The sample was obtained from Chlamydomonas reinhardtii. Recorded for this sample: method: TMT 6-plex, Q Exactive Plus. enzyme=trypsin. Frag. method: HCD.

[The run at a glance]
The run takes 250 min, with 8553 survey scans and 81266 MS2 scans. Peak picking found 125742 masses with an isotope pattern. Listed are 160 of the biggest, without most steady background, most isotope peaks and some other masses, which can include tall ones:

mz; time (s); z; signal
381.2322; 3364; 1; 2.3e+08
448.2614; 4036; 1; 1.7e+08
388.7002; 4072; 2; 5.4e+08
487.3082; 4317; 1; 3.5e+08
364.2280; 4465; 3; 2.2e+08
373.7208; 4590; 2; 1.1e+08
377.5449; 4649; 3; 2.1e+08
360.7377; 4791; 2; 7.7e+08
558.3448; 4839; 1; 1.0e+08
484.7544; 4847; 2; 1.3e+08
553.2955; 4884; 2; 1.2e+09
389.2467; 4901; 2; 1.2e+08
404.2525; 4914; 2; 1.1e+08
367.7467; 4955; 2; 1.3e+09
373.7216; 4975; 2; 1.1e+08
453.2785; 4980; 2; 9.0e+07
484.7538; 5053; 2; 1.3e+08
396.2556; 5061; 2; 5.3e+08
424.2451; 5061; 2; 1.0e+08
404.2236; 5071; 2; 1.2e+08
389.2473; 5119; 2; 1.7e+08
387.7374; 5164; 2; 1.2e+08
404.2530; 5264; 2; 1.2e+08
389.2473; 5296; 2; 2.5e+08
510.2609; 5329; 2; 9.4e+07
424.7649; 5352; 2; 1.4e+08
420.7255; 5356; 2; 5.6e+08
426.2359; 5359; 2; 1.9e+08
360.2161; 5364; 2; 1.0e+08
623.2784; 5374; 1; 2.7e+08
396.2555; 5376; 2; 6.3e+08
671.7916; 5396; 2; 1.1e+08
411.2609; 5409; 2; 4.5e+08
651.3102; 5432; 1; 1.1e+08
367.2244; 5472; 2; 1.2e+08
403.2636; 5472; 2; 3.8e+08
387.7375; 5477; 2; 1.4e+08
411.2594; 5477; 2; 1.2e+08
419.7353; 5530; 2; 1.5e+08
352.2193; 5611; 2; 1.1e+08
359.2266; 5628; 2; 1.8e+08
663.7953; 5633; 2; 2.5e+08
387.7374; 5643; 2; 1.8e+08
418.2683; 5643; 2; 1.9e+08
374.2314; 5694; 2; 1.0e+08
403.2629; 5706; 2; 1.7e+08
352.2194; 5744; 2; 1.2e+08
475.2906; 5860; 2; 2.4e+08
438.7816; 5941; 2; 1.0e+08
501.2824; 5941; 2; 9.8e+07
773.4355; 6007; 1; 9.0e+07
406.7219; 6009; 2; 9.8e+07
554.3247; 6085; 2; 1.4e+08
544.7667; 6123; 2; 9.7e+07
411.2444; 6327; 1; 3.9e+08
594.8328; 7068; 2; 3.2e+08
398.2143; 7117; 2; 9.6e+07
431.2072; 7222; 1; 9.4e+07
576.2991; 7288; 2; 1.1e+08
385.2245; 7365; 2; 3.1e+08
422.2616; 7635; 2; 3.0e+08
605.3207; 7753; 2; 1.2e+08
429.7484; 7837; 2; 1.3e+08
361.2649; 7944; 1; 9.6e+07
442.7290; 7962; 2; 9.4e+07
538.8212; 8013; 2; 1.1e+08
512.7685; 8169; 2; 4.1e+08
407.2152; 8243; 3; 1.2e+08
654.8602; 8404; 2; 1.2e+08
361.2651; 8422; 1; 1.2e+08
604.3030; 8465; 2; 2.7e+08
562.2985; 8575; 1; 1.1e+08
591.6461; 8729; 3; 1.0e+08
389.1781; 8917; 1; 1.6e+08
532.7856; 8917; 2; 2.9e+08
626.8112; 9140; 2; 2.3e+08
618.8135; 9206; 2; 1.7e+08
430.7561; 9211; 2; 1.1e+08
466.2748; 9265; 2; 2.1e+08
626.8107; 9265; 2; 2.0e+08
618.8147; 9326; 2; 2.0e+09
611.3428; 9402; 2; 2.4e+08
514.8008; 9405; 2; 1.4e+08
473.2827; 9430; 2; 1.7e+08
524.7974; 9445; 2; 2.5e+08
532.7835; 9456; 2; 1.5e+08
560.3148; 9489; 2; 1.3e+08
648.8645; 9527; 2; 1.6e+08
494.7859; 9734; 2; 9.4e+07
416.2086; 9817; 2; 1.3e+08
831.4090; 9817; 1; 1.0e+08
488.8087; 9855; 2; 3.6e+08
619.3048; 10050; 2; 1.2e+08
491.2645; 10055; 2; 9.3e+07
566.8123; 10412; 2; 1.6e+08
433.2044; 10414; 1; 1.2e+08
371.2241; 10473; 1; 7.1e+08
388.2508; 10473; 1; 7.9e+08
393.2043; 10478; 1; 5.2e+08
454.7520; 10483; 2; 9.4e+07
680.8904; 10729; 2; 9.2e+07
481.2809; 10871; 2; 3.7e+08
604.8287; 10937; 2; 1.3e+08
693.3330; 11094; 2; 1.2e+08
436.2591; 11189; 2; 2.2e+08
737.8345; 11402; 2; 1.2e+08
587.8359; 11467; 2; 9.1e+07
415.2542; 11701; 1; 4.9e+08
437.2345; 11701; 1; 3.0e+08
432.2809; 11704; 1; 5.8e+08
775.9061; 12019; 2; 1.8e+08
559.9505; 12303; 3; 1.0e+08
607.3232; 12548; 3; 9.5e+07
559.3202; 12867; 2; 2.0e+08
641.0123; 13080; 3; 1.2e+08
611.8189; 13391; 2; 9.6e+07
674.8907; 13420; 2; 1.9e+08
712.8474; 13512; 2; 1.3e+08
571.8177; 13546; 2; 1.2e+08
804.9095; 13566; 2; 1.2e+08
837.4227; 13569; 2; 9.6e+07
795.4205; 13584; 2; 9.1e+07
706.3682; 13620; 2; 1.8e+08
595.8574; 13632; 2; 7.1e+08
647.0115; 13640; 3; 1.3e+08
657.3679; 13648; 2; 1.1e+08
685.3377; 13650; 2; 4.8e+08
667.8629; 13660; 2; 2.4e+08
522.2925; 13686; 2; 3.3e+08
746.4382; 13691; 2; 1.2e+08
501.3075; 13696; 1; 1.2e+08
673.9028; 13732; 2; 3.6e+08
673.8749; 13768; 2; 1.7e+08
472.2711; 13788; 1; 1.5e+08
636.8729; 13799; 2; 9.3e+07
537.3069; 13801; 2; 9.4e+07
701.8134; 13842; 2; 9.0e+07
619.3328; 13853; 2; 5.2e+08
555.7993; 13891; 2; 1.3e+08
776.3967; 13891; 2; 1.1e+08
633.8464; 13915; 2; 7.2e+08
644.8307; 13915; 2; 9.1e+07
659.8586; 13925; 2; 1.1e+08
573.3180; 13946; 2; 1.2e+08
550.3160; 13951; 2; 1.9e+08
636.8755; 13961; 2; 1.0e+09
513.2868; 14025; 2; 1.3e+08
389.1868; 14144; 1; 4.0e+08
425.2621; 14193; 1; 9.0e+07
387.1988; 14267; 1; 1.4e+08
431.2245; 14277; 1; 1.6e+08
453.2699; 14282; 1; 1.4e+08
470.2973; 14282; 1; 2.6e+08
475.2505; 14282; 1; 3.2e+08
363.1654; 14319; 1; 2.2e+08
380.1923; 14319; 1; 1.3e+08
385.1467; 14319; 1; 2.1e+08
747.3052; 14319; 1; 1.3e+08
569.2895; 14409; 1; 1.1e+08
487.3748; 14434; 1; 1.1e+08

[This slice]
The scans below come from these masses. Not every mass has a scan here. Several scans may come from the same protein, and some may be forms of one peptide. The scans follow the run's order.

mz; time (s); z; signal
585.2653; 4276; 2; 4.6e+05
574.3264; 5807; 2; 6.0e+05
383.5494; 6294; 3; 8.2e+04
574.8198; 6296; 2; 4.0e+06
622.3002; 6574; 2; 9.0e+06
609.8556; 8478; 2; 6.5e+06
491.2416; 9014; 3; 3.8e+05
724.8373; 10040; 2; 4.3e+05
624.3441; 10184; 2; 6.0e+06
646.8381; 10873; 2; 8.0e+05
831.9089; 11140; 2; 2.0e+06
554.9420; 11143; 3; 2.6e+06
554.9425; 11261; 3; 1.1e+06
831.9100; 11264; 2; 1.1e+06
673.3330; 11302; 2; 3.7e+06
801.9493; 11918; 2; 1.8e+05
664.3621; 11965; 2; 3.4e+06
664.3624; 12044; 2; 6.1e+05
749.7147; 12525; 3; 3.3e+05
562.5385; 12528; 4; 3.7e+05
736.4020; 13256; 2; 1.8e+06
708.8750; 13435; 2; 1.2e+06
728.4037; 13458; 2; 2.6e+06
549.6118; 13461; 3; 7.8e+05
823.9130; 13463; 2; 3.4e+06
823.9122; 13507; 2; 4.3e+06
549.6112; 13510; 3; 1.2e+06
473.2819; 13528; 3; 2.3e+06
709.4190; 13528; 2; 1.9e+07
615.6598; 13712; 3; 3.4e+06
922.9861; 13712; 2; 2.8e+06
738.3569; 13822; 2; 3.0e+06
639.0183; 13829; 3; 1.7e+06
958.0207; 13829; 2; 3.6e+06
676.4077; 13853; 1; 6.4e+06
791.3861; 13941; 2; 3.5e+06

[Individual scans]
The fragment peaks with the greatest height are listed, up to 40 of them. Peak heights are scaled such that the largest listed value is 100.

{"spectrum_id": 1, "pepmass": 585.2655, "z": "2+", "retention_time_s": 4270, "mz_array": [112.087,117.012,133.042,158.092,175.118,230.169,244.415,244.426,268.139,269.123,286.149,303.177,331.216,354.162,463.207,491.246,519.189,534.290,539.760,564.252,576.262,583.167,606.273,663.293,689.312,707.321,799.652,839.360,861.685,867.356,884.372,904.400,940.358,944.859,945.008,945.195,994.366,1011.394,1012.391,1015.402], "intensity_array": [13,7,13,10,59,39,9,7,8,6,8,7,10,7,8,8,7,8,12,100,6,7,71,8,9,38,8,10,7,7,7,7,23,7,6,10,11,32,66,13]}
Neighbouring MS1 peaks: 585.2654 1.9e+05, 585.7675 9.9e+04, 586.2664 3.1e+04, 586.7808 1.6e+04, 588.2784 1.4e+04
Potential peptides:
  (+229.16)-TC(+57.02)DTC(+57.02)QR [99%]
Source protein: Enoyl reductase (ER) domain-containing protein (CHLRE_03g207800v5, A0A2K3DYW8)
Peak identities:
ion	m/z
y1	175.118
y2	303.177
y3	463.207
y4	564.252
b1	331.216
b2	491.246
b3	606.273
b4	707.321
b5	867.356
y1-NH3	158.092
y2-NH3	286.149
b4-H2O	689.312
a5	839.360
prec-H2O^2	576.262
R-NH3 immonium	112.087
C(cam) immonium	133.042
cleaved tag	230.169

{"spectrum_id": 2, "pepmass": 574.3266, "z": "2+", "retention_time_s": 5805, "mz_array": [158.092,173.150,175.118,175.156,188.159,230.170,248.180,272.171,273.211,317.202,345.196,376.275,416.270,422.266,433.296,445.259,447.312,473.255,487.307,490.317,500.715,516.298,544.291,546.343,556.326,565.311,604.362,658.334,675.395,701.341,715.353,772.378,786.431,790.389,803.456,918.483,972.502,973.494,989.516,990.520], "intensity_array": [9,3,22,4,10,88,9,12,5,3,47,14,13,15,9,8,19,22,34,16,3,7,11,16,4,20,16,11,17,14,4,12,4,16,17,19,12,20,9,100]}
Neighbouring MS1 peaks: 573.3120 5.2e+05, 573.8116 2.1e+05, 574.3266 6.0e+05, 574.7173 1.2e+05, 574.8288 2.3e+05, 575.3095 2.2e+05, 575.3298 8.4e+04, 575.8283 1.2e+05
Potential peptides:
  (+229.16)-DQANGGK(+229.16) [99%]
Source protein: Pherophorin-C2 protein (Q3HTK5)
Peak identities:
ion	m/z
y1	376.275
y2	433.296
y3	490.317
y4	604.362
y5	675.395
y6	803.456
b1	345.196
b2	473.255
b3	544.291
b4	658.334
b5	715.353
b6	772.378
y2-NH3	416.270
y6-NH3	786.431
a1	317.202
a2	445.259
a3	516.298
cleaved tag	230.170

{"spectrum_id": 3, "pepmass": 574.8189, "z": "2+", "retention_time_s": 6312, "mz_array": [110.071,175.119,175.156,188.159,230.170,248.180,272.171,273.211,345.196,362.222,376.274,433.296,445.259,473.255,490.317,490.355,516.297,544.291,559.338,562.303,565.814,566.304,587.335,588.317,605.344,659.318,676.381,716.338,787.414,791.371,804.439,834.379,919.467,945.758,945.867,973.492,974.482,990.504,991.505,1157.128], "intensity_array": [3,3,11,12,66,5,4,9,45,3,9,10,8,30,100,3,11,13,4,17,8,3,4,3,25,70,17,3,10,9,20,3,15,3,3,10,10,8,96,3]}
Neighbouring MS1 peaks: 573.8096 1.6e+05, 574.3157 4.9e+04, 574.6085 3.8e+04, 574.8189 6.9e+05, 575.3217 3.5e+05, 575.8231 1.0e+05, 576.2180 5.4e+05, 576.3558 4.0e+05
Against scan 2, the neutral mass is about 0.98 Da heavier. Shared peaks include that scan's b1, b2, b3, y1, y2 and y3. Shifted by that mass: scan 2's b4 to 659.318, b5 to 716.338, y4 to 605.344, y5 to 676.381, y6 to 804.439.
Potential peptides:
  (+229.16)-DQAN(+0.98)GGK(+229.16) [99%]
Source protein: Pherophorin-C2 protein (Q3HTK5)
Peak identities:
ion	m/z
y1	376.274
y2	433.296
y3	490.317
y4	605.344
y5	676.381
y6	804.439
b1	345.196
b2	473.255
b3	544.291
b4	659.318
b5	716.338
y4-H2O	587.335
y4-NH3	588.317
y6-NH3	787.414
a2	445.259
a3	516.297
prec-H2O^2	565.814
prec-NH3^2	566.304
cleaved tag	230.170

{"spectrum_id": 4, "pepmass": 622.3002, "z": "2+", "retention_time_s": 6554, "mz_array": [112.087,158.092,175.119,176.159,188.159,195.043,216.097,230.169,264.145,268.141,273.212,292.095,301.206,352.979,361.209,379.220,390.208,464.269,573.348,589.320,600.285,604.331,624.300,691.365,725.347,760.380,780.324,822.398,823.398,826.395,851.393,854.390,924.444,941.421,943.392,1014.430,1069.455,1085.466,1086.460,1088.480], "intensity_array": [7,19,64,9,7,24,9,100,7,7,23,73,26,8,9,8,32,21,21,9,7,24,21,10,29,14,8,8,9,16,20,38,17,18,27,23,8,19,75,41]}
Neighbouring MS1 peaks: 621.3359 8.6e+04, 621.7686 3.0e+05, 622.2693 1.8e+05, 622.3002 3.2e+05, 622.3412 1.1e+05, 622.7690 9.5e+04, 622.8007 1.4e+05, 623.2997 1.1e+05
Potential peptides:
  (+229.16)-AYC(+57.02)TESQR [99%]
Source protein: Intraflagellar transport protein 172 (IFT172, Q5DM57)
Peak identities:
ion	m/z
y1	175.119
y3	390.208
y6	780.324
y7	943.392
b1	301.206
b2	464.269
b3	624.300
b4	725.347
b5	854.390
b6	941.421
y1-NH3	158.092
a1	273.212
a5	826.395
R-NH3 immonium	112.087
cleaved tag	230.169

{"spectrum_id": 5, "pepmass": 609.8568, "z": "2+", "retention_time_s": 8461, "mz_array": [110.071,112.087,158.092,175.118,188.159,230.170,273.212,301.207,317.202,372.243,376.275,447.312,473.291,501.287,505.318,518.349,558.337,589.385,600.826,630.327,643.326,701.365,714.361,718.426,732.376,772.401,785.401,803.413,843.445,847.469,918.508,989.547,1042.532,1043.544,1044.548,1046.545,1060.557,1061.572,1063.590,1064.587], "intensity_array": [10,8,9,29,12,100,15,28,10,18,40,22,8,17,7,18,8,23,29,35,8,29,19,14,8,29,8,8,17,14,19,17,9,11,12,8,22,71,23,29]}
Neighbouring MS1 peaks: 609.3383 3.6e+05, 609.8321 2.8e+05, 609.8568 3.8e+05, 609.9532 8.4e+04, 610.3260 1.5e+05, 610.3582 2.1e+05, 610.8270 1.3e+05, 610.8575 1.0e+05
Potential peptides:
  (+229.16)-AAEEAAAK(+229.16) [99%]
Source protein: Uncharacterized protein (CHLRE_05g239500v5, A0A2K3DT34)
Peak identities:
ion	m/z
y1	376.275
y2	447.312
y3	518.349
y4	589.385
y5	718.426
y6	847.469
y7	918.508
b1	301.207
b2	372.243
b3	501.287
b4	630.327
b5	701.365
b6	772.401
b7	843.445
a1	273.212
a3	473.291
cleaved tag	230.170

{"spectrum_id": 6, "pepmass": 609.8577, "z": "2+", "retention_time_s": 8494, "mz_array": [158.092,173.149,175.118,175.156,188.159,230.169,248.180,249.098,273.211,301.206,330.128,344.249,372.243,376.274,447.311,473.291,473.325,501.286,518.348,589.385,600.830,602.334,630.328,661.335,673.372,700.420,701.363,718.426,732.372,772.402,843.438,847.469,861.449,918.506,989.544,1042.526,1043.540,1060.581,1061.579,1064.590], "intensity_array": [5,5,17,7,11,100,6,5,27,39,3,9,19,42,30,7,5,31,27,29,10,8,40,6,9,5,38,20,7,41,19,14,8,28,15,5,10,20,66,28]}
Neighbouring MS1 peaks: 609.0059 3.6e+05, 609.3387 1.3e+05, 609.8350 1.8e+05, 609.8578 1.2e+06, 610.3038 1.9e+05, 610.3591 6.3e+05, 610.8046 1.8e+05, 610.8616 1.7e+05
The same precursor as scan 5. Shared peaks include scan 5's b7, y1, y2, y3, y4, y5, y6 and y7.
Potential peptides:
  (+229.16)-AAEEAAAK(+229.16) [99%]
Source protein: Uncharacterized protein (CHLRE_05g239500v5, A0A2K3DT34)
Peak identities:
ion	m/z
y1	376.274
y2	447.311
y3	518.348
y4	589.385
y5	718.426
y6	847.469
y7	918.506
b1	301.206
b2	372.243
b3	501.286
b4	630.328
b5	701.363
b6	772.402
b7	843.438
y5-H2O	700.420
a1	273.211
a2	344.249
a3	473.291
a4	602.334
a5	673.372
internal-AEE	330.128
cleaved tag	230.169

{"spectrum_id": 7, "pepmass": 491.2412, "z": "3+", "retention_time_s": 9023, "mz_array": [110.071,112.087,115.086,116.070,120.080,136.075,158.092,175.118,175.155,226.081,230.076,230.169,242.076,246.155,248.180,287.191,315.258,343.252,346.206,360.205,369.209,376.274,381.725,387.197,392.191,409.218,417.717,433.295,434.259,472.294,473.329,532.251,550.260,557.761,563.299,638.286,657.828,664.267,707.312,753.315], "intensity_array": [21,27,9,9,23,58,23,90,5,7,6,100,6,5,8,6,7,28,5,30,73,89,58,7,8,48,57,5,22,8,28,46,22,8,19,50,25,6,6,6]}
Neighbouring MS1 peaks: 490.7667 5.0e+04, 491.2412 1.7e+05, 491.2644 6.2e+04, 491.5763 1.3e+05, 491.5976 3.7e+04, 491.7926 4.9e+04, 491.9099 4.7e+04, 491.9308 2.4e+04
Potential peptides:
  (+229.16)-GFERN(+0.98)NDYAR [99%]
Source protein: Intraflagellar transport protein 172 (IFT172, Q5DM57)
Peak identities:
ion	m/z
y1	175.118
y2	246.155
y3	409.218
y5	638.286
y6	753.315
b1	287.191
b2	434.259
b3	563.299
b4^2	360.205
b5^2	417.717
b7^2	532.251
y1-NH3	158.092
y3-NH3	392.191
internal-N(+0.98)N	230.076
R-NH3 immonium	112.087
F immonium	120.080
Y immonium	136.075
cleaved tag	230.169

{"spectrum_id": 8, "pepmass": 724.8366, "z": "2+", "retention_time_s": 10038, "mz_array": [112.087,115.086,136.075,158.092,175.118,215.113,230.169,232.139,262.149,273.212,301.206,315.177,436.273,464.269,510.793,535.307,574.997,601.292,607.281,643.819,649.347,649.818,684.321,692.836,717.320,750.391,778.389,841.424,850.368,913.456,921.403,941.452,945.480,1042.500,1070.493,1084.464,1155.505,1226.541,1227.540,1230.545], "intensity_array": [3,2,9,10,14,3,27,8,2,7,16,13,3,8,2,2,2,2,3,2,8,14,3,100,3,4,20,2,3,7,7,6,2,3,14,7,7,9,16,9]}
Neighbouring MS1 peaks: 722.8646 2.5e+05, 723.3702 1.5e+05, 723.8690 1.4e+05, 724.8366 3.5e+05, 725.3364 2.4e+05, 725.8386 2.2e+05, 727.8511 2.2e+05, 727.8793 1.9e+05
Potential peptides:
  (+229.16)-AYANEYEM(+15.99)GR [99%]
Source protein: ADP-ribosylhydrolase ARH3 (CHLRE_06g278157v5, A0A2K3DNZ9)
Peak identities:
ion	m/z
y1	175.118
y2	232.139
b1	301.206
b2	464.269
b3	535.307
b4	649.347
b5	778.389
b6	941.452
b7	1070.493
y1-NH3	158.092
y2-NH3	215.113
y3-CH4SO	315.177
y5-CH4SO	607.281
y7-CH4SO	850.368
y8-CH4SO	921.403
y9-CH4SO	1084.464
a1	273.212
a2	436.273
a5	750.391
a6	913.456
a7	1042.500
prec-CH4SO^2	692.836
R-NH3 immonium	112.087
Y immonium	136.075
cleaved tag	230.169

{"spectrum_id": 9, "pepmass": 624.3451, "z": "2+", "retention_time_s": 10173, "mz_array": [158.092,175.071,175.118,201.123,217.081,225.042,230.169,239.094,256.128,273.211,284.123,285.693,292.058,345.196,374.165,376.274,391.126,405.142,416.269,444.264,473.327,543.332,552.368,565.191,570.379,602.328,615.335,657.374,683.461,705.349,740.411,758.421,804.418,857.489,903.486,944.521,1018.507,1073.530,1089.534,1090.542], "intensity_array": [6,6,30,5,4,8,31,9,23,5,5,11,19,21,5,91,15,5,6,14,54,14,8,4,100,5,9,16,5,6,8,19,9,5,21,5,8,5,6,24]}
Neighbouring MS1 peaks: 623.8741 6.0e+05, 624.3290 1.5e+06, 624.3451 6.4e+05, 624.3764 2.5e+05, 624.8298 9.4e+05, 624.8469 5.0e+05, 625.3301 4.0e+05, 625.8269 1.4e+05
Potential peptides:
  (+229.16)-DVVNTVSER [99%]
Source protein: Intraflagellar transport protein 172 (IFT172, Q5DM57)
Peak identities:
ion	m/z
y1	175.118
y6	705.349
y7	804.418
y8	903.486
b1	345.196
b2	444.264
b3	543.332
b4	657.374
b5	758.421
b6	857.489
b7	944.521
y1-NH3	158.092
y3-NH3	374.165
b5-H2O	740.411
a2	416.269
prec-H2O^2	615.335
cleaved tag	230.169

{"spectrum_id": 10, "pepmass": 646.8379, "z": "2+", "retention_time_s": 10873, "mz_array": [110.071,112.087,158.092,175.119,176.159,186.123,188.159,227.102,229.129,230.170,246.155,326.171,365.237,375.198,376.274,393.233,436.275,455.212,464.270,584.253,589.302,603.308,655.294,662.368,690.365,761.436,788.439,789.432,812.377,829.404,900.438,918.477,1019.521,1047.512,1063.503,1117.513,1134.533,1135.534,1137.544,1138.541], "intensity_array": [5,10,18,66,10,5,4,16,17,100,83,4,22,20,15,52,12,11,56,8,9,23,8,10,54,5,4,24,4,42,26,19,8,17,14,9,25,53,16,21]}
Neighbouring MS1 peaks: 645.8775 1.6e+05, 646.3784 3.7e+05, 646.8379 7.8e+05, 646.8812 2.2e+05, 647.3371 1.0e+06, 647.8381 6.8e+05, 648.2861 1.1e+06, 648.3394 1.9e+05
Potential peptides:
  (+229.16)-YAPEVEEAR [99%]
Source protein: Phosducin domain-containing protein (CHLRE_06g291900v5, A0A2K3DQB1)
Peak identities:
ion	m/z
y1	175.119
y2	246.155
y3	375.198
y5	603.308
y7	829.404
y8	900.438
b1	393.233
b2	464.270
b4	690.365
b5	789.432
b6	918.477
b7	1047.512
y1-NH3	158.092
y2-NH3	229.129
y7-NH3	812.377
a1	365.237
a2	436.275
a4	662.368
a5	761.436
a7	1019.521
internal-PE	227.102
internal-PEV	326.171
internal-PEVE	455.212
internal-PEVEE	584.253
internal-PEVEEA	655.294
R-NH3 immonium	112.087
cleaved tag	230.170

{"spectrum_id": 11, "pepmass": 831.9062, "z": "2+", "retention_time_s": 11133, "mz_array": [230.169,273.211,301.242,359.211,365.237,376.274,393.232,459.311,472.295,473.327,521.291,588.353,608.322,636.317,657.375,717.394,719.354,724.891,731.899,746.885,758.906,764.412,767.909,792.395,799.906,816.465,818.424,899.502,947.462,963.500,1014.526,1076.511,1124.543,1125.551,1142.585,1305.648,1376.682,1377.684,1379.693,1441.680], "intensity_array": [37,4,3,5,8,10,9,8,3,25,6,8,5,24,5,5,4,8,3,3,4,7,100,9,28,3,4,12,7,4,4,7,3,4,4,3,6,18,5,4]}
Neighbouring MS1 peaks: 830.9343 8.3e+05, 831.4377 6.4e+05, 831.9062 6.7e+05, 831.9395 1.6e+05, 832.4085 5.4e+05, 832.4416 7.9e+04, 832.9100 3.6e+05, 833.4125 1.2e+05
Potential peptides:
  (+229.16)-YQDM(+15.99)VEEM(+15.99)K(+229.16) [90%]
Source protein: 14-3-3-like protein (erb14, Q7X7A7)
Peak identities:
ion	m/z
y1	376.274
b1	393.232
b2	521.291
b3	636.317
y2-CH4SO	459.311
y3-CH4SO	588.353
y4-CH4SO	717.394
y5-CH4SO	816.465
y6-CH4SO	963.500
b4-CH4SO	719.354
b5-CH4SO	818.424
b6-CH4SO	947.462
b7-CH4SO	1076.511
a1	365.237
a3	608.322
prec-CH4SO^2	799.906
cleaved tag	230.169

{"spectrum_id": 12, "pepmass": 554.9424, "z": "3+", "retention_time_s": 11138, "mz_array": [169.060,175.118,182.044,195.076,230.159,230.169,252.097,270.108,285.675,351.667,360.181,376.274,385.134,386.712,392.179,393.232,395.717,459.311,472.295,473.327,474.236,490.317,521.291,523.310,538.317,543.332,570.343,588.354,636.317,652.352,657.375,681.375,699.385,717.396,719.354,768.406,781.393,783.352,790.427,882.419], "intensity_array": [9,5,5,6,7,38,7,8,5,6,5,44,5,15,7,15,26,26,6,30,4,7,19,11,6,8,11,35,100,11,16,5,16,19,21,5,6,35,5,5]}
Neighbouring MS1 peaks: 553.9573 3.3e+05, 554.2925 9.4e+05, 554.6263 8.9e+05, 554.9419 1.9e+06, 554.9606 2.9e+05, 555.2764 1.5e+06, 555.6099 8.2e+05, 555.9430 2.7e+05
Same neutral mass as scan 11, at another charge and at about the same time. Shared peaks include scan 11's b1, b2, b3 and y1.
Potential peptides:
  (+229.16)-YQDM(+15.99)VEEM(+15.99)K(+229.16) [99%]
Source protein: 14-3-3-like protein (erb14, Q7X7A7)
Peak identities:
ion	m/z
y1	376.274
y2	523.310
y3	652.352
y4	781.393
b1	393.232
b2	521.291
b3	636.317
b4	783.352
b5	882.419
y2-CH4SO	459.311
y3-CH4SO	588.354
y4-CH4SO	717.396
b4-CH4SO	719.354
cleaved tag	230.169

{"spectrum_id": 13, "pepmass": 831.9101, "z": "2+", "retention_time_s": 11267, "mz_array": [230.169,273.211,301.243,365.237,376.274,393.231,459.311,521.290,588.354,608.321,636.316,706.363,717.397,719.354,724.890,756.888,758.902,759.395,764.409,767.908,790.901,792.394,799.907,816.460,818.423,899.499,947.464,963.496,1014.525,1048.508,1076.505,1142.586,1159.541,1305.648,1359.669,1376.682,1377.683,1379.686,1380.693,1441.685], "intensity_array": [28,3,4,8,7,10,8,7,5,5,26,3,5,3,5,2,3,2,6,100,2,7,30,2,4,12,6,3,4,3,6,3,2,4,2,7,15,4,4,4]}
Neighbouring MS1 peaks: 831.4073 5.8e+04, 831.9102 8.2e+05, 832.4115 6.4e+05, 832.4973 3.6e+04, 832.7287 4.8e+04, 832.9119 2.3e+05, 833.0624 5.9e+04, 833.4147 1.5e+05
The same neutral mass as scan 12, in a different charge state, but 2 min later. Shared peaks include that scan's b1, b2, b3 and y1.
Potential peptides:
  (+229.16)-YQDM(+15.99)VEEM(+15.99)K(+229.16) [99%]
Source protein: 14-3-3-like protein (erb14, Q7X7A7)
Peak identities:
ion	m/z
y1	376.274
b1	393.231
b2	521.290
b3	636.316
y2-CH4SO	459.311
y3-CH4SO	588.354
y4-CH4SO	717.397
y6-CH4SO	963.496
b4-CH4SO	719.354
b5-CH4SO	818.423
b6-CH4SO	947.464
b7-CH4SO	1076.505
a1	365.237
a3	608.321
prec-CH4SO^2	799.907
cleaved tag	230.169

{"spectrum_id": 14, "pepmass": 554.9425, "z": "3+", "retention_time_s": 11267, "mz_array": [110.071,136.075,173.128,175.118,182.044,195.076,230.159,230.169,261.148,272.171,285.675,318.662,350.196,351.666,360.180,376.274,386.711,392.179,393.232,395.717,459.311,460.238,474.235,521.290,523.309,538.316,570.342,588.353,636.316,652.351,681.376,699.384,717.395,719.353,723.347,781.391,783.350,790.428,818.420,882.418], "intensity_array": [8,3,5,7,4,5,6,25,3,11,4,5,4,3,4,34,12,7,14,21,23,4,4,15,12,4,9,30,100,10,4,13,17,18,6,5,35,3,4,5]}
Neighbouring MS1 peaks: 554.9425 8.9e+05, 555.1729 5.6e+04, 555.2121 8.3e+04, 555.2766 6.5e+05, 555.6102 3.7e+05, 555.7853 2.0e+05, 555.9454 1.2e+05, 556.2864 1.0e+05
Same neutral mass as scan 13, at another charge and at about the same time. Shared peaks include that scan's b1, b2, b3 and y1.
Potential peptides:
  (+229.16)-YQDM(+15.99)VEEM(+15.99)K(+229.16) [99%]
Source protein: 14-3-3-like protein (erb14, Q7X7A7)
Peak identities:
ion	m/z
y1	376.274
y2	523.309
y3	652.351
y4	781.391
b1	393.232
b2	521.290
b3	636.316
b4	783.350
b5	882.418
y2-CH4SO	459.311
y3-CH4SO	588.353
y4-CH4SO	717.395
b4-CH4SO	719.353
b5-CH4SO	818.420
Y immonium	136.075
cleaved tag	230.169

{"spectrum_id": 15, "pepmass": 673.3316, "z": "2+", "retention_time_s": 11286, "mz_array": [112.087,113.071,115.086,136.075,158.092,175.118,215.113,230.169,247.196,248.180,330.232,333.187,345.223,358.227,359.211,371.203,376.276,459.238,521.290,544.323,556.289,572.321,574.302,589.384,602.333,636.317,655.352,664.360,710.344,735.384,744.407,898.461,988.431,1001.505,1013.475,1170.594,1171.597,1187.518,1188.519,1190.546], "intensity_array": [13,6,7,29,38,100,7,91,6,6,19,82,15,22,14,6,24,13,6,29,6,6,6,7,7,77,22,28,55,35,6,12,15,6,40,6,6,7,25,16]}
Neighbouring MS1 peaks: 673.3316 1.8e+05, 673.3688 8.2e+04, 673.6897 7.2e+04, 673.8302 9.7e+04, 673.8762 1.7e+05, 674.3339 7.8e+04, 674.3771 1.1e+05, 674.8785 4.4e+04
Potential peptides:
  (+229.16)-QYDVYDSAR [99%]
Source protein: Cilia- and flagella-associated protein 221 homolog (CFAP221, A8J6X7)
Peak identities:
ion	m/z
y1	175.118
y3	333.187
y6	710.344
y8	988.431
b1	358.227
b2	521.290
b3	636.317
b4	735.384
b6	1013.475
y1-NH3	158.092
a1	330.232
R-NH3 immonium	112.087
Y immonium	136.075
cleaved tag	230.169

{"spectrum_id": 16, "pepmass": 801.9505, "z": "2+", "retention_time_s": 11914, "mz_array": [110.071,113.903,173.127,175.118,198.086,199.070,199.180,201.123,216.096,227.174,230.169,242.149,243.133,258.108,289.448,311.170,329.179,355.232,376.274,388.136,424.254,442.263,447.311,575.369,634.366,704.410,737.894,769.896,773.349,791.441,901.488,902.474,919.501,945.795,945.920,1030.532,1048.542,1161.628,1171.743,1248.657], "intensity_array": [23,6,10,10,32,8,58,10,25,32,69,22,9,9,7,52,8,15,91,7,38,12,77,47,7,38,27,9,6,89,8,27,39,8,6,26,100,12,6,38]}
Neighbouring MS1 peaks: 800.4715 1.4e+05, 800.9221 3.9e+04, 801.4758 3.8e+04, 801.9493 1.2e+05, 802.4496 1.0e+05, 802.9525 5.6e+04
Potential peptides:
  ILQSIEQSEQAK(+229.16) [99%]
Source protein: 14-3-3-like protein (erb14, Q7X7A7)
Peak identities:
ion	m/z
y1	376.274
y2	447.311
y3	575.369
y4	704.410
y5	791.441
y6	919.501
y7	1048.542
y8	1161.628
y9	1248.657
b2	227.174
b3	355.232
b4	442.263
y6-H2O	901.488
y6-NH3	902.474
y7-H2O	1030.532
b4-H2O	424.254
a2	199.180
internal-SI-CO	173.127
internal-QS-H2O	198.086
internal-SI	201.123
internal-QS	216.096
internal-LQ	242.149
internal-IE	243.133
internal-EQ	258.108
internal-LQS-H2O	311.170
internal-LQS	329.179
cleaved tag	230.169

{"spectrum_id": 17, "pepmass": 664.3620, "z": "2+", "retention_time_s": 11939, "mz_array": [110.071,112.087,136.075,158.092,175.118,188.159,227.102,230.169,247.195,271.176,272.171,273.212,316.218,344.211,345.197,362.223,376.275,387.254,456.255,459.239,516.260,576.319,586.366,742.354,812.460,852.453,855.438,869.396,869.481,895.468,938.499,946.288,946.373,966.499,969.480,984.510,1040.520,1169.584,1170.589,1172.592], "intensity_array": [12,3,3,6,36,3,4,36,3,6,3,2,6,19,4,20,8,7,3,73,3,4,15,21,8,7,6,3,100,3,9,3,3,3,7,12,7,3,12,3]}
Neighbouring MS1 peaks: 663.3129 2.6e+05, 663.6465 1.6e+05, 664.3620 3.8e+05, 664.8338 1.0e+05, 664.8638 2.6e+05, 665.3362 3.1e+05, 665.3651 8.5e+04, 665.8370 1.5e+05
Potential peptides:
  (+229.16)-NN(+0.98)GPELNAIR [99%]
Source protein: Intraflagellar transport protein 172 (IFT172, Q5DM57)
Peak identities:
ion	m/z
y1	175.118
y5	586.366
y7	812.460
y8	869.481
y9	984.510
b1	344.211
b2	459.239
b3	516.260
b5	742.354
b6	855.438
b7	969.480
b8	1040.520
y1-NH3	158.092
y2-NH3	271.176
y4-NH3	456.255
y8-NH3	852.453
y9-H2O	966.499
a1	316.218
internal-PE	227.102
R-NH3 immonium	112.087
cleaved tag	230.169

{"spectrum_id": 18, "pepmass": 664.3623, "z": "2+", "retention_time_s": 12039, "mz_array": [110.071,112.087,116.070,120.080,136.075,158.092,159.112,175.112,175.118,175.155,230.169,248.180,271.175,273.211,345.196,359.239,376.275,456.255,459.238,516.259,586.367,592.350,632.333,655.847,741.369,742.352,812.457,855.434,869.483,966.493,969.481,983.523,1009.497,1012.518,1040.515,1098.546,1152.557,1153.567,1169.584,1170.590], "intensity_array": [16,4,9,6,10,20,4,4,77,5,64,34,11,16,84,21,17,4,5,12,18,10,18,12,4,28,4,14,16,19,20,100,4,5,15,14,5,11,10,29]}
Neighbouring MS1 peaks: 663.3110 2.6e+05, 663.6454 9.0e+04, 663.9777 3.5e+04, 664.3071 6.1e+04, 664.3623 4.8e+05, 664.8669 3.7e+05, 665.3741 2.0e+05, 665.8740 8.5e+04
Same precursor as scan 17, but 2 min later. A modification may sit on another residue here, which would move the fragments between the two sites. Shared peaks include scan 17's b5, b6, b7, b8, y1, y5, y7 and y8.
Potential peptides:
  (+229.16)-N(+0.98)NGPELNAIR [99%]
Source protein: Intraflagellar transport protein 172 (IFT172, Q5DM57)
Peak identities:
ion	m/z
y1	175.118
y3	359.239
y5	586.367
y7	812.457
y8	869.483
y9	983.523
b1	345.196
b2	459.238
b3	516.259
b5	742.352
b6	855.434
b7	969.481
b8	1040.515
y1-NH3	158.092
y2-NH3	271.175
y4-NH3	456.255
y9-NH3	966.493
a8	1012.518
prec-NH3^2	655.847
R-NH3 immonium	112.087
cleaved tag	230.169

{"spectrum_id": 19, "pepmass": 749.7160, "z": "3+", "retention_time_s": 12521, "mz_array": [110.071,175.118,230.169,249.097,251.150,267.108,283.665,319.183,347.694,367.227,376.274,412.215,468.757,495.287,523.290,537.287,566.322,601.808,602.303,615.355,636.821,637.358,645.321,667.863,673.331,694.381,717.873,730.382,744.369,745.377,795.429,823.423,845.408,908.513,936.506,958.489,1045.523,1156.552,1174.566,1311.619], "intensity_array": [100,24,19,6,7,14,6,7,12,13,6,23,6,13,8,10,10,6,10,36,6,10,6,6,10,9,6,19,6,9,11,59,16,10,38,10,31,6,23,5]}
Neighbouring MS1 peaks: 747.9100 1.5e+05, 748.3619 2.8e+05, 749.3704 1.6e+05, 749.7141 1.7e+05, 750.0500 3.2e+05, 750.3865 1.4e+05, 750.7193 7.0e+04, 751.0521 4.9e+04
Potential peptides:
  (+229.16)-HQAAGELHESIDDAQGAIR [99%]
Source protein: Intraflagellar transport protein 172 (IFT172, Q5DM57)
Peak identities:
ion	m/z
y1	175.118
y6	615.355
y7	730.382
y8	845.408
y9	958.489
y10	1045.523
y11	1174.566
y12	1311.619
b1	367.227
b2	495.287
b3	566.322
b3^2	283.665
b4	637.358
b4^2	319.183
b5	694.381
b5^2	347.694
b6	823.423
b6^2	412.215
b7	936.506
b7^2	468.757
b8^2	537.287
b9^2	601.808
b10^2	645.321
y11-H2O	1156.552
a6	795.429
a7	908.513
internal-HE-H2O	249.097
internal-LH	251.150
internal-HE	267.108
H immonium	110.071
cleaved tag	230.169

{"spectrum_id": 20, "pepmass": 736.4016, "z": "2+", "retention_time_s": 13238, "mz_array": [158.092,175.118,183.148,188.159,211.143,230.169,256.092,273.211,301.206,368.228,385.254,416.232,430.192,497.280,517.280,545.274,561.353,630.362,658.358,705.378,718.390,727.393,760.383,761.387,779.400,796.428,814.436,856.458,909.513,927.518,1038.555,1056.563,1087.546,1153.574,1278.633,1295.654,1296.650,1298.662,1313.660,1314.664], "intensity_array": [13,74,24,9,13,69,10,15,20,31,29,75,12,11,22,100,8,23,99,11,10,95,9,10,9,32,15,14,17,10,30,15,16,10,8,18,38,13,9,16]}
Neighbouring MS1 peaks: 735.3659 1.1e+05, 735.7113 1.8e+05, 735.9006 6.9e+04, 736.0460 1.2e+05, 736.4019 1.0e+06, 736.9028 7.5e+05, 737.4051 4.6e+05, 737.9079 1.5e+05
Potential peptides: unassigned

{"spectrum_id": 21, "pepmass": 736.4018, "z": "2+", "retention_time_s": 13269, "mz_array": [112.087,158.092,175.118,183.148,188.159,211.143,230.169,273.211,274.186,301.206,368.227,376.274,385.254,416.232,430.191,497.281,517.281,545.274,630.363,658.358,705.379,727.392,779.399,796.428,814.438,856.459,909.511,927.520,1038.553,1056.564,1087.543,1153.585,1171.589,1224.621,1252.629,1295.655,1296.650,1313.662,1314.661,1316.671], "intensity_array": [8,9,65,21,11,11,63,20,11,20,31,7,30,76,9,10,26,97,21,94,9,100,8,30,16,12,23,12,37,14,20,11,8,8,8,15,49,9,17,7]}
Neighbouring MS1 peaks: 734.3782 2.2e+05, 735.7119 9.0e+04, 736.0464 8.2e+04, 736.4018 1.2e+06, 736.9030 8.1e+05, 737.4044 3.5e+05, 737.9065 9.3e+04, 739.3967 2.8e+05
Potential peptides: none found

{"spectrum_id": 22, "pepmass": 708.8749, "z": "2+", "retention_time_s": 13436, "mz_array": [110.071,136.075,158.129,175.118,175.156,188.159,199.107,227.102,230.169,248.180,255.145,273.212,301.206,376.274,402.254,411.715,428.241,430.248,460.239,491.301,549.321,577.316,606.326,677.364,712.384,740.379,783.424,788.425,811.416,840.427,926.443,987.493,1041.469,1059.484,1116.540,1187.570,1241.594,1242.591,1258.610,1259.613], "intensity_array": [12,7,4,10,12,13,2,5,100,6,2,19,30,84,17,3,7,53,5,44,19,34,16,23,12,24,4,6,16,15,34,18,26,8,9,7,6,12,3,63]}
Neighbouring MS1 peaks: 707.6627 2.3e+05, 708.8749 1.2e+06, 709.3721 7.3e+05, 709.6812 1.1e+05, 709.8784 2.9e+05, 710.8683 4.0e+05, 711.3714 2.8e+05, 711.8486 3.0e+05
Potential peptides:
  (+229.16)-AEFYADDK(+229.16) [99%]
Source protein: Pherophorin-C2 protein (Q3HTK5)
Peak identities:
ion	m/z
y1	376.274
y2	491.301
y3	606.326
y4	677.364
y5	840.427
y6	987.493
y7	1116.540
b1	301.206
b2	430.248
b3	577.316
b4	740.379
b5	811.416
b6	926.443
b7	1041.469
y5-H2O^2	411.715
a1	273.212
a2	402.254
a3	549.321
a4	712.384
a5	783.424
Y immonium	136.075
cleaved tag	230.169

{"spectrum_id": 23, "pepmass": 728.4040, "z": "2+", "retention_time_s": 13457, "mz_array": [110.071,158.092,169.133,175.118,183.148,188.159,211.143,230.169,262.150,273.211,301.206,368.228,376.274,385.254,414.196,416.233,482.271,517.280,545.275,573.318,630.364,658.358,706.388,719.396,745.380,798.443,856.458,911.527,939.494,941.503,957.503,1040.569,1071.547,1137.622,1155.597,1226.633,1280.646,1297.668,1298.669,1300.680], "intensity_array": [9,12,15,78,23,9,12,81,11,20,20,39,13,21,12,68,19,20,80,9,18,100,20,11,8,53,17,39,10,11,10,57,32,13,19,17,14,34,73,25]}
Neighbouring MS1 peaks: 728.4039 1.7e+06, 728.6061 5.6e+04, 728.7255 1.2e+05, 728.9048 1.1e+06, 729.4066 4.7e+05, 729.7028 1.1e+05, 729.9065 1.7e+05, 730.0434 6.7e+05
Potential peptides:
  (+229.16)-ADELPTTNPIR [99%]
Source protein: 14-3-3-like protein (erb14, Q7X7A7)
Peak identities:
ion	m/z
y1	175.118
y3	385.254
y7	798.443
y8	911.527
y9	1040.569
y10	1155.597
b1	301.206
b2	416.233
b3	545.275
b4	658.358
b6	856.458
b7	957.503
b8	1071.547
y1-NH3	158.092
y3-NH3	368.228
y4-NH3	482.271
b7-H2O	939.494
a1	273.211
a3	517.280
a4	630.364
prec-H2O^2	719.396
internal-LP-CO	183.148
internal-LP	211.143
internal-PTTN	414.196
cleaved tag	230.169

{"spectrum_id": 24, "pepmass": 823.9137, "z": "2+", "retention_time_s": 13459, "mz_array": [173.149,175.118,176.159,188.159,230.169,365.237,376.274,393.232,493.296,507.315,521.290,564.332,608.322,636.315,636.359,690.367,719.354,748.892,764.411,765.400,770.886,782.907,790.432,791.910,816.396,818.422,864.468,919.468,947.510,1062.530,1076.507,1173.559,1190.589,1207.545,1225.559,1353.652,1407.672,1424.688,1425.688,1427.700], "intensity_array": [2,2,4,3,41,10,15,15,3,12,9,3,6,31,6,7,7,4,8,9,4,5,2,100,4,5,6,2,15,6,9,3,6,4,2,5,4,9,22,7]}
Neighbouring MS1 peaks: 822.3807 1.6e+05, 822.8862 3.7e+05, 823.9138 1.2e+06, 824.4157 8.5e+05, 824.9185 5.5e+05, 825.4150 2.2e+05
Relative to scan 11, the neutral mass is about 15.99 Da lighter. Shared peaks include that scan's b1, b2, b3 and y1.
Potential peptides:
  (+229.16)-YQDM(+15.99)VEEMK(+229.16) [99%]
Source protein: 14-3-3-like protein (erb14, Q7X7A7)
Peak identities:
ion	m/z
y1	376.274
y2	507.315
y3	636.359
y4	765.400
y5	864.468
b1	393.232
b2	521.290
b3	636.315
y6-CH4SO	947.510
y7-CH4SO	1062.530
y8-CH4SO	1190.589
b4-CH4SO	719.354
b5-CH4SO	818.422
b7-CH4SO	1076.507
b8-CH4SO	1207.545
a1	365.237
a2	493.296
a3	608.322
prec-CH4SO^2	791.910
cleaved tag	230.169

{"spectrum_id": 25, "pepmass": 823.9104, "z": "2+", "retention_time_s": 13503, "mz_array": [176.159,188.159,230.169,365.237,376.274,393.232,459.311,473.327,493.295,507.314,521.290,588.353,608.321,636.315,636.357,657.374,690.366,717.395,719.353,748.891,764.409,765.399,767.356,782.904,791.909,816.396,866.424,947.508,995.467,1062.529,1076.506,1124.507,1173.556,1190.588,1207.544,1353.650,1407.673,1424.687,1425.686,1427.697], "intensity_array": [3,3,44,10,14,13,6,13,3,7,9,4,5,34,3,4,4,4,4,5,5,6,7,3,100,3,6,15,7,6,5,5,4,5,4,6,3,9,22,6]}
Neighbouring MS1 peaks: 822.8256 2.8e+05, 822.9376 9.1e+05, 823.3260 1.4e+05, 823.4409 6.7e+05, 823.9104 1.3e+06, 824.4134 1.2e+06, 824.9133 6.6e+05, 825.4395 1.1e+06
Same precursor as scan 24. A modification may sit on another residue here, which would move the fragments between the two sites. Shared peaks include that scan's b1, b2, b3 and y1.
Potential peptides:
  (+229.16)-YQDMVEEM(+15.99)K(+229.16) [85%]
  (+229.16)-YQDM(+15.99)VEEMK(+229.16) [10%]
Source protein: 14-3-3-like protein (erb14, Q7X7A7)
Peak identities for the first candidate:
ion	m/z
y1	376.274
b1	393.232
b2	521.290
b3	636.315
b4	767.356
b5	866.424
b6	995.467
b7	1124.507
y2-CH4SO	459.311
y3-CH4SO	588.353
y4-CH4SO	717.395
y6-CH4SO	947.508
y7-CH4SO	1062.529
y8-CH4SO	1190.588
b8-CH4SO	1207.544
a1	365.237
a2	493.295
a3	608.321
prec-CH4SO^2	791.909
cleaved tag	230.169

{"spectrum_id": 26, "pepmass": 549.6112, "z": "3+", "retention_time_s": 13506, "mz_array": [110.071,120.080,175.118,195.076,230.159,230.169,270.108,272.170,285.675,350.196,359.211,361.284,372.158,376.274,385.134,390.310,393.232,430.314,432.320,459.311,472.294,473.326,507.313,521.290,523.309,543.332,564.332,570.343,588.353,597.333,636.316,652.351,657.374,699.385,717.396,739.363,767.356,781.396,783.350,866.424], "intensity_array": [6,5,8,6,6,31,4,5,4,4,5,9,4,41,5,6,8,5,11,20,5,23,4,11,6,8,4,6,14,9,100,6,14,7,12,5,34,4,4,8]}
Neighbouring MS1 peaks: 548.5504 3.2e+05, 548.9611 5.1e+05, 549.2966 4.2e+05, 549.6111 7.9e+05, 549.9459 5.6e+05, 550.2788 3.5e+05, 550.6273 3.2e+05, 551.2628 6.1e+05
Same neutral mass as scan 24, in a different charge state. A modification may sit on another residue here, which would move the fragments between the two sites. The peaks in common include that scan's b1, b2, b3 and y1.
Potential peptides:
  (+229.16)-YQDMVEEM(+15.99)K(+229.16) [99%]
Source protein: 14-3-3-like protein (erb14, Q7X7A7)
Peak identities:
ion	m/z
y1	376.274
y2	523.309
y3	652.351
y4	781.396
b1	393.232
b2	521.290
b3	636.316
b4	767.356
b5	866.424
y2-CH4SO	459.311
y3-CH4SO	588.353
y4-CH4SO	717.396
a4	739.363
cleaved tag	230.169

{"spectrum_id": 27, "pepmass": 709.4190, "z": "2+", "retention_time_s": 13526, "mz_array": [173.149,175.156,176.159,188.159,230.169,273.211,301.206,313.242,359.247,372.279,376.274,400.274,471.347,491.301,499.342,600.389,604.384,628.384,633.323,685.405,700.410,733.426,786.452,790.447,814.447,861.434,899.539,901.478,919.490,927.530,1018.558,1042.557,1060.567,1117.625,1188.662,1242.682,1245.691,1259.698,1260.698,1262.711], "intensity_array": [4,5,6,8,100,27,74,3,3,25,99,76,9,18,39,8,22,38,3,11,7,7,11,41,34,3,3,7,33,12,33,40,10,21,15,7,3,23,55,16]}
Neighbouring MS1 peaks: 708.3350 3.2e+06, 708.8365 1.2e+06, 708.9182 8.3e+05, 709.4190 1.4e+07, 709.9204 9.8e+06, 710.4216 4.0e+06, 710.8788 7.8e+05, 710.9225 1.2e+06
Potential peptides:
  (+229.16)-AVVEGELDK(+229.16) [99%]
Source protein: 14-3-3-like protein (erb14, Q7X7A7)
Peak identities:
ion	m/z
y1	376.274
y2	491.301
y3	604.384
y4	733.426
y5	790.447
y6	919.490
y7	1018.558
y8	1117.625
b1	301.206
b2	400.274
b3	499.342
b4	628.384
b5	685.405
b6	814.447
b7	927.530
b8	1042.557
y1-NH3	359.247
y6-H2O	901.478
a1	273.211
a2	372.279
a3	471.347
a4	600.389
a6	786.452
a7	899.539
prec-H2O^2	700.410
cleaved tag	230.169

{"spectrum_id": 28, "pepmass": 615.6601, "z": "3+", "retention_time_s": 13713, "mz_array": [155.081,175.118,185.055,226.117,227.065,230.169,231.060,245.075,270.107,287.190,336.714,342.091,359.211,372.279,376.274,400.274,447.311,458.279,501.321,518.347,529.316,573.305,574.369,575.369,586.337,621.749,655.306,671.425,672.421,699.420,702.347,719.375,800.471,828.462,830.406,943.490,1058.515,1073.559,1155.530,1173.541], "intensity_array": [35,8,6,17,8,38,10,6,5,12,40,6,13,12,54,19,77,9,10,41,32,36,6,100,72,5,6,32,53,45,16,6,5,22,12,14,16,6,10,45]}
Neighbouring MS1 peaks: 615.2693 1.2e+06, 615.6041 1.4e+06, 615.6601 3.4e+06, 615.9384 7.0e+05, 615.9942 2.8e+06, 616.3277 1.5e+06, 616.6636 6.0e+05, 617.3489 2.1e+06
Potential peptides:
  (+229.16)-GLEGLEDDDPGAAK(+229.16) [99%]
Source protein: Uncharacterized protein (CHLRE_05g239500v5, A0A2K3DT34)
Peak identities:
ion	m/z
y1	376.274
y2	447.311
y3	518.347
y4	575.369
y5	672.421
y5^2	336.714
b1	287.190
b2	400.274
b3	529.316
b4	586.337
b5	699.420
b6	828.462
b7	943.490
b8	1058.515
b9	1173.541
b9-H2O	1155.530
a2	372.279
a3	501.321
a5	671.425
a6	800.471
internal-PG	155.081
internal-PGA	226.117
internal-ED-H2O	227.065
internal-DD	231.060
internal-ED	245.075
internal-DPG	270.107
cleaved tag	230.169

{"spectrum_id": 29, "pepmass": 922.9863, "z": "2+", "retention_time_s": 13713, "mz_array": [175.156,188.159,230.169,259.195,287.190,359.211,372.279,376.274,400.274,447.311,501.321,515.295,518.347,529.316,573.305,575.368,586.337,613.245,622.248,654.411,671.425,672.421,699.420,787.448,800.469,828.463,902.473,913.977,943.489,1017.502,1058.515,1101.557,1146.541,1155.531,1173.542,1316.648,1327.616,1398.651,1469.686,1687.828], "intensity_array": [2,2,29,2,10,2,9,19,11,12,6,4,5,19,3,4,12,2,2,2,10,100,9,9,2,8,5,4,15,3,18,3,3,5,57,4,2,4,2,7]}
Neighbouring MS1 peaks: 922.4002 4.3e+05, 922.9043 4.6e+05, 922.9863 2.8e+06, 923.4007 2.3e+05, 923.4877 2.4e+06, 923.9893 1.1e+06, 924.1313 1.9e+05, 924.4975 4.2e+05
The same neutral mass as scan 28, at another charge and at about the same time. Recurring here: that scan's b7, b8, b9, y1, y2, y3, y4 and y5.
Potential peptides:
  (+229.16)-GLEGLEDDDPGAAK(+229.16) [99%]
Source protein: Uncharacterized protein (CHLRE_05g239500v5, A0A2K3DT34)
Peak identities:
ion	m/z
y1	376.274
y2	447.311
y3	518.347
y4	575.368
y5	672.421
y6	787.448
y7	902.473
y8	1017.502
y9	1146.541
y11	1316.648
b1	287.190
b2	400.274
b3	529.316
b4	586.337
b5	699.420
b6	828.463
b7	943.489
b8	1058.515
b9	1173.542
b11	1327.616
b12	1398.651
b13	1469.686
b9-H2O	1155.531
a1	259.195
a2	372.279
a3	501.321
a5	671.425
a6	800.469
prec-H2O^2	913.977
cleaved tag	230.169

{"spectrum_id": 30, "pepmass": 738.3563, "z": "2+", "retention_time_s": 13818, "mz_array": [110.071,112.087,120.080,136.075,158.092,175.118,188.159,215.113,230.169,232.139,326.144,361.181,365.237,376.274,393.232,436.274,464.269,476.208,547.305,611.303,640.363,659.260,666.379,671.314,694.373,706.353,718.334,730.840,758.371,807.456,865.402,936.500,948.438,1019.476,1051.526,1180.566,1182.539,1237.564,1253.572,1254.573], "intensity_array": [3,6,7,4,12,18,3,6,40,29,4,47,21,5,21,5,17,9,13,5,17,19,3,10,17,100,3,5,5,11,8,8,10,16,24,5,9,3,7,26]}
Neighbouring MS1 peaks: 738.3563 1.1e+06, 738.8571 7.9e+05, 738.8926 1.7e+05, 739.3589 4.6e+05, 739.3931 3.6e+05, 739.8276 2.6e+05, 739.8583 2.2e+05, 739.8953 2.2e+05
Potential peptides:
  (+229.16)-YAM(+15.99)FLEDEGR [99%]
Source protein: Intraflagellar transport protein 172 (IFT172, Q5DM57)
Peak identities:
ion	m/z
y1	175.118
y2	232.139
y3	361.181
y4	476.208
y6	718.334
y7	865.402
b1	393.232
b2	464.269
b3	611.303
b4	758.371
y1-NH3	158.092
y2-NH3	215.113
y8-CH4SO	948.438
y9-CH4SO	1019.476
b3-CH4SO	547.305
b4-CH4SO	694.373
b5-CH4SO	807.456
b6-CH4SO	936.500
b7-CH4SO	1051.526
b8-CH4SO	1180.566
a1	365.237
a2	436.274
prec-CH4SO^2	706.353
R-NH3 immonium	112.087
F immonium	120.080
Y immonium	136.075
cleaved tag	230.169

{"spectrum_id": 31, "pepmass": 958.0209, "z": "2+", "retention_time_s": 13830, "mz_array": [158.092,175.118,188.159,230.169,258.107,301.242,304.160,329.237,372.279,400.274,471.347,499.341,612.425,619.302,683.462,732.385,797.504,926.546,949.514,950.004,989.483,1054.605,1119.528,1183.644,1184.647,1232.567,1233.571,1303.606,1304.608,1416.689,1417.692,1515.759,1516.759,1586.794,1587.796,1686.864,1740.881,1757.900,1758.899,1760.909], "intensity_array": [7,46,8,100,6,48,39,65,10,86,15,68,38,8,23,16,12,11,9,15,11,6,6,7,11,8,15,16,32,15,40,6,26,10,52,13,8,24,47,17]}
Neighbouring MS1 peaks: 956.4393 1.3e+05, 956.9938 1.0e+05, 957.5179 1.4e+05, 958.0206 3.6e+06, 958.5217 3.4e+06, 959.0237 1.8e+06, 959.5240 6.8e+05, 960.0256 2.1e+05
Potential peptides:
  (+229.16)-VAVLANEQELSVEER [99%]
Source protein: 14-3-3-like protein (erb14, Q7X7A7)
Peak identities:
ion	m/z
y1	175.118
y2	304.160
y5	619.302
y6	732.385
y8	989.483
y10	1232.567
y11	1303.606
y12	1416.689
y13	1515.759
y14	1586.794
b1	329.237
b2	400.274
b3	499.341
b4	612.425
b5	683.462
b6	797.504
b7	926.546
b8	1054.605
b9	1183.644
y1-NH3	158.092
a1	301.242
a2	372.279
a3	471.347
internal-EQ	258.107
cleaved tag	230.169

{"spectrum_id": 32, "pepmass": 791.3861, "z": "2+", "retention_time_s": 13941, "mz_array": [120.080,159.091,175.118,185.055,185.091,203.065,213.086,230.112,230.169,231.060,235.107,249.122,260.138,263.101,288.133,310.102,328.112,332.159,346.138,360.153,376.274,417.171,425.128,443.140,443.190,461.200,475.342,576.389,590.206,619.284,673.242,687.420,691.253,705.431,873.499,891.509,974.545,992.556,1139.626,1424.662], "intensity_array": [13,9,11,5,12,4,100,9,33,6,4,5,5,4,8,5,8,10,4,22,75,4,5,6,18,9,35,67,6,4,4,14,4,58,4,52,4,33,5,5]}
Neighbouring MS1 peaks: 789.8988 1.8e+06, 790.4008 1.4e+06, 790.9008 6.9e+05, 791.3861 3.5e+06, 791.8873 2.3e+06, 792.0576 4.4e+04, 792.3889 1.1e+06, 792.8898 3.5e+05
Potential peptides:
  DDPDFTWETVK(+229.16) [99%]
Source protein: S-adenosylmethionine synthase (METM, A8HYU5)
Peak identities:
ion	m/z
y1	376.274
y2	475.342
y3	576.389
y4	705.431
y5	891.509
y6	992.556
y7	1139.626
b2	231.060
b3	328.112
b4	443.140
b5	590.206
b6	691.253
y4-H2O	687.420
y5-H2O	873.499
y6-H2O	974.545
b3-H2O	310.102
b4-H2O	425.128
b6-H2O	673.242
a2	203.065
internal-DP-CO	185.091
internal-DP	213.086
internal-DF-CO	235.107
internal-FT	249.122
internal-TW-CO	260.138
internal-DF	263.101
internal-TW	288.133
internal-PDF	360.153
internal-PDFT	461.200
F immonium	120.080
W immonium	159.091
cleaved tag	230.169

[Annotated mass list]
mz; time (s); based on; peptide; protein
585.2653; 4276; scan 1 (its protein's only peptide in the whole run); (+229.16)-TC(+57.02)DTC(+57.02)QR; Enoyl reductase (ER) domain-containing protein (A0A2K3DYW8) (rests on one peptide)
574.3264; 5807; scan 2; (+229.16)-DQANGGK(+229.16); Pherophorin-C2 protein (Q3HTK5)
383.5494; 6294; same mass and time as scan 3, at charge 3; (+229.16)-DQAN(+0.98)GGK(+229.16); Pherophorin-C2 protein (Q3HTK5)
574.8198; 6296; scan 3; (+229.16)-DQAN(+0.98)GGK(+229.16); Pherophorin-C2 protein (Q3HTK5)
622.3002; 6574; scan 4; (+229.16)-AYC(+57.02)TESQR; IFT172
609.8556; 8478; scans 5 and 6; (+229.16)-AAEEAAAK(+229.16); Uncharacterized protein (A0A2K3DT34)
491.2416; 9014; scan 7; (+229.16)-GFERN(+0.98)NDYAR; IFT172
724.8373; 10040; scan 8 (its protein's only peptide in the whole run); (+229.16)-AYANEYEM(+15.99)GR; ADP-ribosylhydrolase ARH3 (A0A2K3DNZ9) (rests on one peptide)
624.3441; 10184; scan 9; (+229.16)-DVVNTVSER; IFT172
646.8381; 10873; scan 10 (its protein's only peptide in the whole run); (+229.16)-YAPEVEEAR; Phosducin domain-containing protein (A0A2K3DQB1) (rests on one peptide)
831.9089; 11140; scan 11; (+229.16)-YQDM(+15.99)VEEM(+15.99)K(+229.16); erb14
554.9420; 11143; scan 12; (+229.16)-YQDM(+15.99)VEEM(+15.99)K(+229.16); erb14
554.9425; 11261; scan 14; (+229.16)-YQDM(+15.99)VEEM(+15.99)K(+229.16); erb14
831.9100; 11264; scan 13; (+229.16)-YQDM(+15.99)VEEM(+15.99)K(+229.16); erb14
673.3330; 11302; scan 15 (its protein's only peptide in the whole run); (+229.16)-QYDVYDSAR; CFAP221 (rests on one peptide)
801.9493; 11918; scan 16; ILQSIEQSEQAK(+229.16); erb14
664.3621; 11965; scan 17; (+229.16)-NN(+0.98)GPELNAIR; IFT172
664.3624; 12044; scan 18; (+229.16)-N(+0.98)NGPELNAIR; IFT172
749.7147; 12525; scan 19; (+229.16)-HQAAGELHESIDDAQGAIR; IFT172
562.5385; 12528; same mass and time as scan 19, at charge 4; (+229.16)-HQAAGELHESIDDAQGAIR; IFT172
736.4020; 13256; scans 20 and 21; unknown; -
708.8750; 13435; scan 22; (+229.16)-AEFYADDK(+229.16); Pherophorin-C2 protein (Q3HTK5)
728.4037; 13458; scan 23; (+229.16)-ADELPTTNPIR; erb14
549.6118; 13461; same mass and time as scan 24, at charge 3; (+229.16)-YQDM(+15.99)VEEMK(+229.16); erb14
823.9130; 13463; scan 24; (+229.16)-YQDM(+15.99)VEEMK(+229.16); erb14
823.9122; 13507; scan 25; (+229.16)-YQDMVEEM(+15.99)K(+229.16) (site uncertain); erb14
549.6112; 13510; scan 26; (+229.16)-YQDMVEEM(+15.99)K(+229.16); erb14
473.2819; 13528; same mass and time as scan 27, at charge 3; (+229.16)-AVVEGELDK(+229.16); erb14
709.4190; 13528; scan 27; (+229.16)-AVVEGELDK(+229.16); erb14
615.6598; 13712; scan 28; (+229.16)-GLEGLEDDDPGAAK(+229.16); Uncharacterized protein (A0A2K3DT34)
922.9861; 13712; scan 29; (+229.16)-GLEGLEDDDPGAAK(+229.16); Uncharacterized protein (A0A2K3DT34)
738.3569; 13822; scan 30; (+229.16)-YAM(+15.99)FLEDEGR; IFT172
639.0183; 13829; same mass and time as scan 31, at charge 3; (+229.16)-VAVLANEQELSVEER; erb14
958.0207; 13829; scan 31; (+229.16)-VAVLANEQELSVEER; erb14
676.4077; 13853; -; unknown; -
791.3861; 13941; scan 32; DDPDFTWETVK(+229.16); METM

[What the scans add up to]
- Scans 2, 3 and 22: 2 peptides of Pherophorin-C2 protein (Q3HTK5). These scans cover residues 755-762 and 804-810 of its 853 residues.
- Scans 4, 7, 9, 17, 18, 19 and 30: 6 peptides of Intraflagellar transport protein 172 (IFT172, Q5DM57). These scans cover residues 1154-1163, 1294-1303, 1343-1351, 1358-1376, 1649-1656 and 1722-1731 of its 1755 residues.
- Scans 5, 6, 28 and 29: 2 peptides of Uncharacterized protein (CHLRE_05g239500v5, A0A2K3DT34). These scans cover residues 207-220 and 435-442 of its 704 residues.
- Scans 11, 12, 13, 14, 16, 23, 24, 25, 26, 27 and 31: 5 peptides of 14-3-3-like protein (erb14, Q7X7A7). These scans cover residues 23-31, 33-47, 67-78, 92-100 and 164-174 of its 247 residues.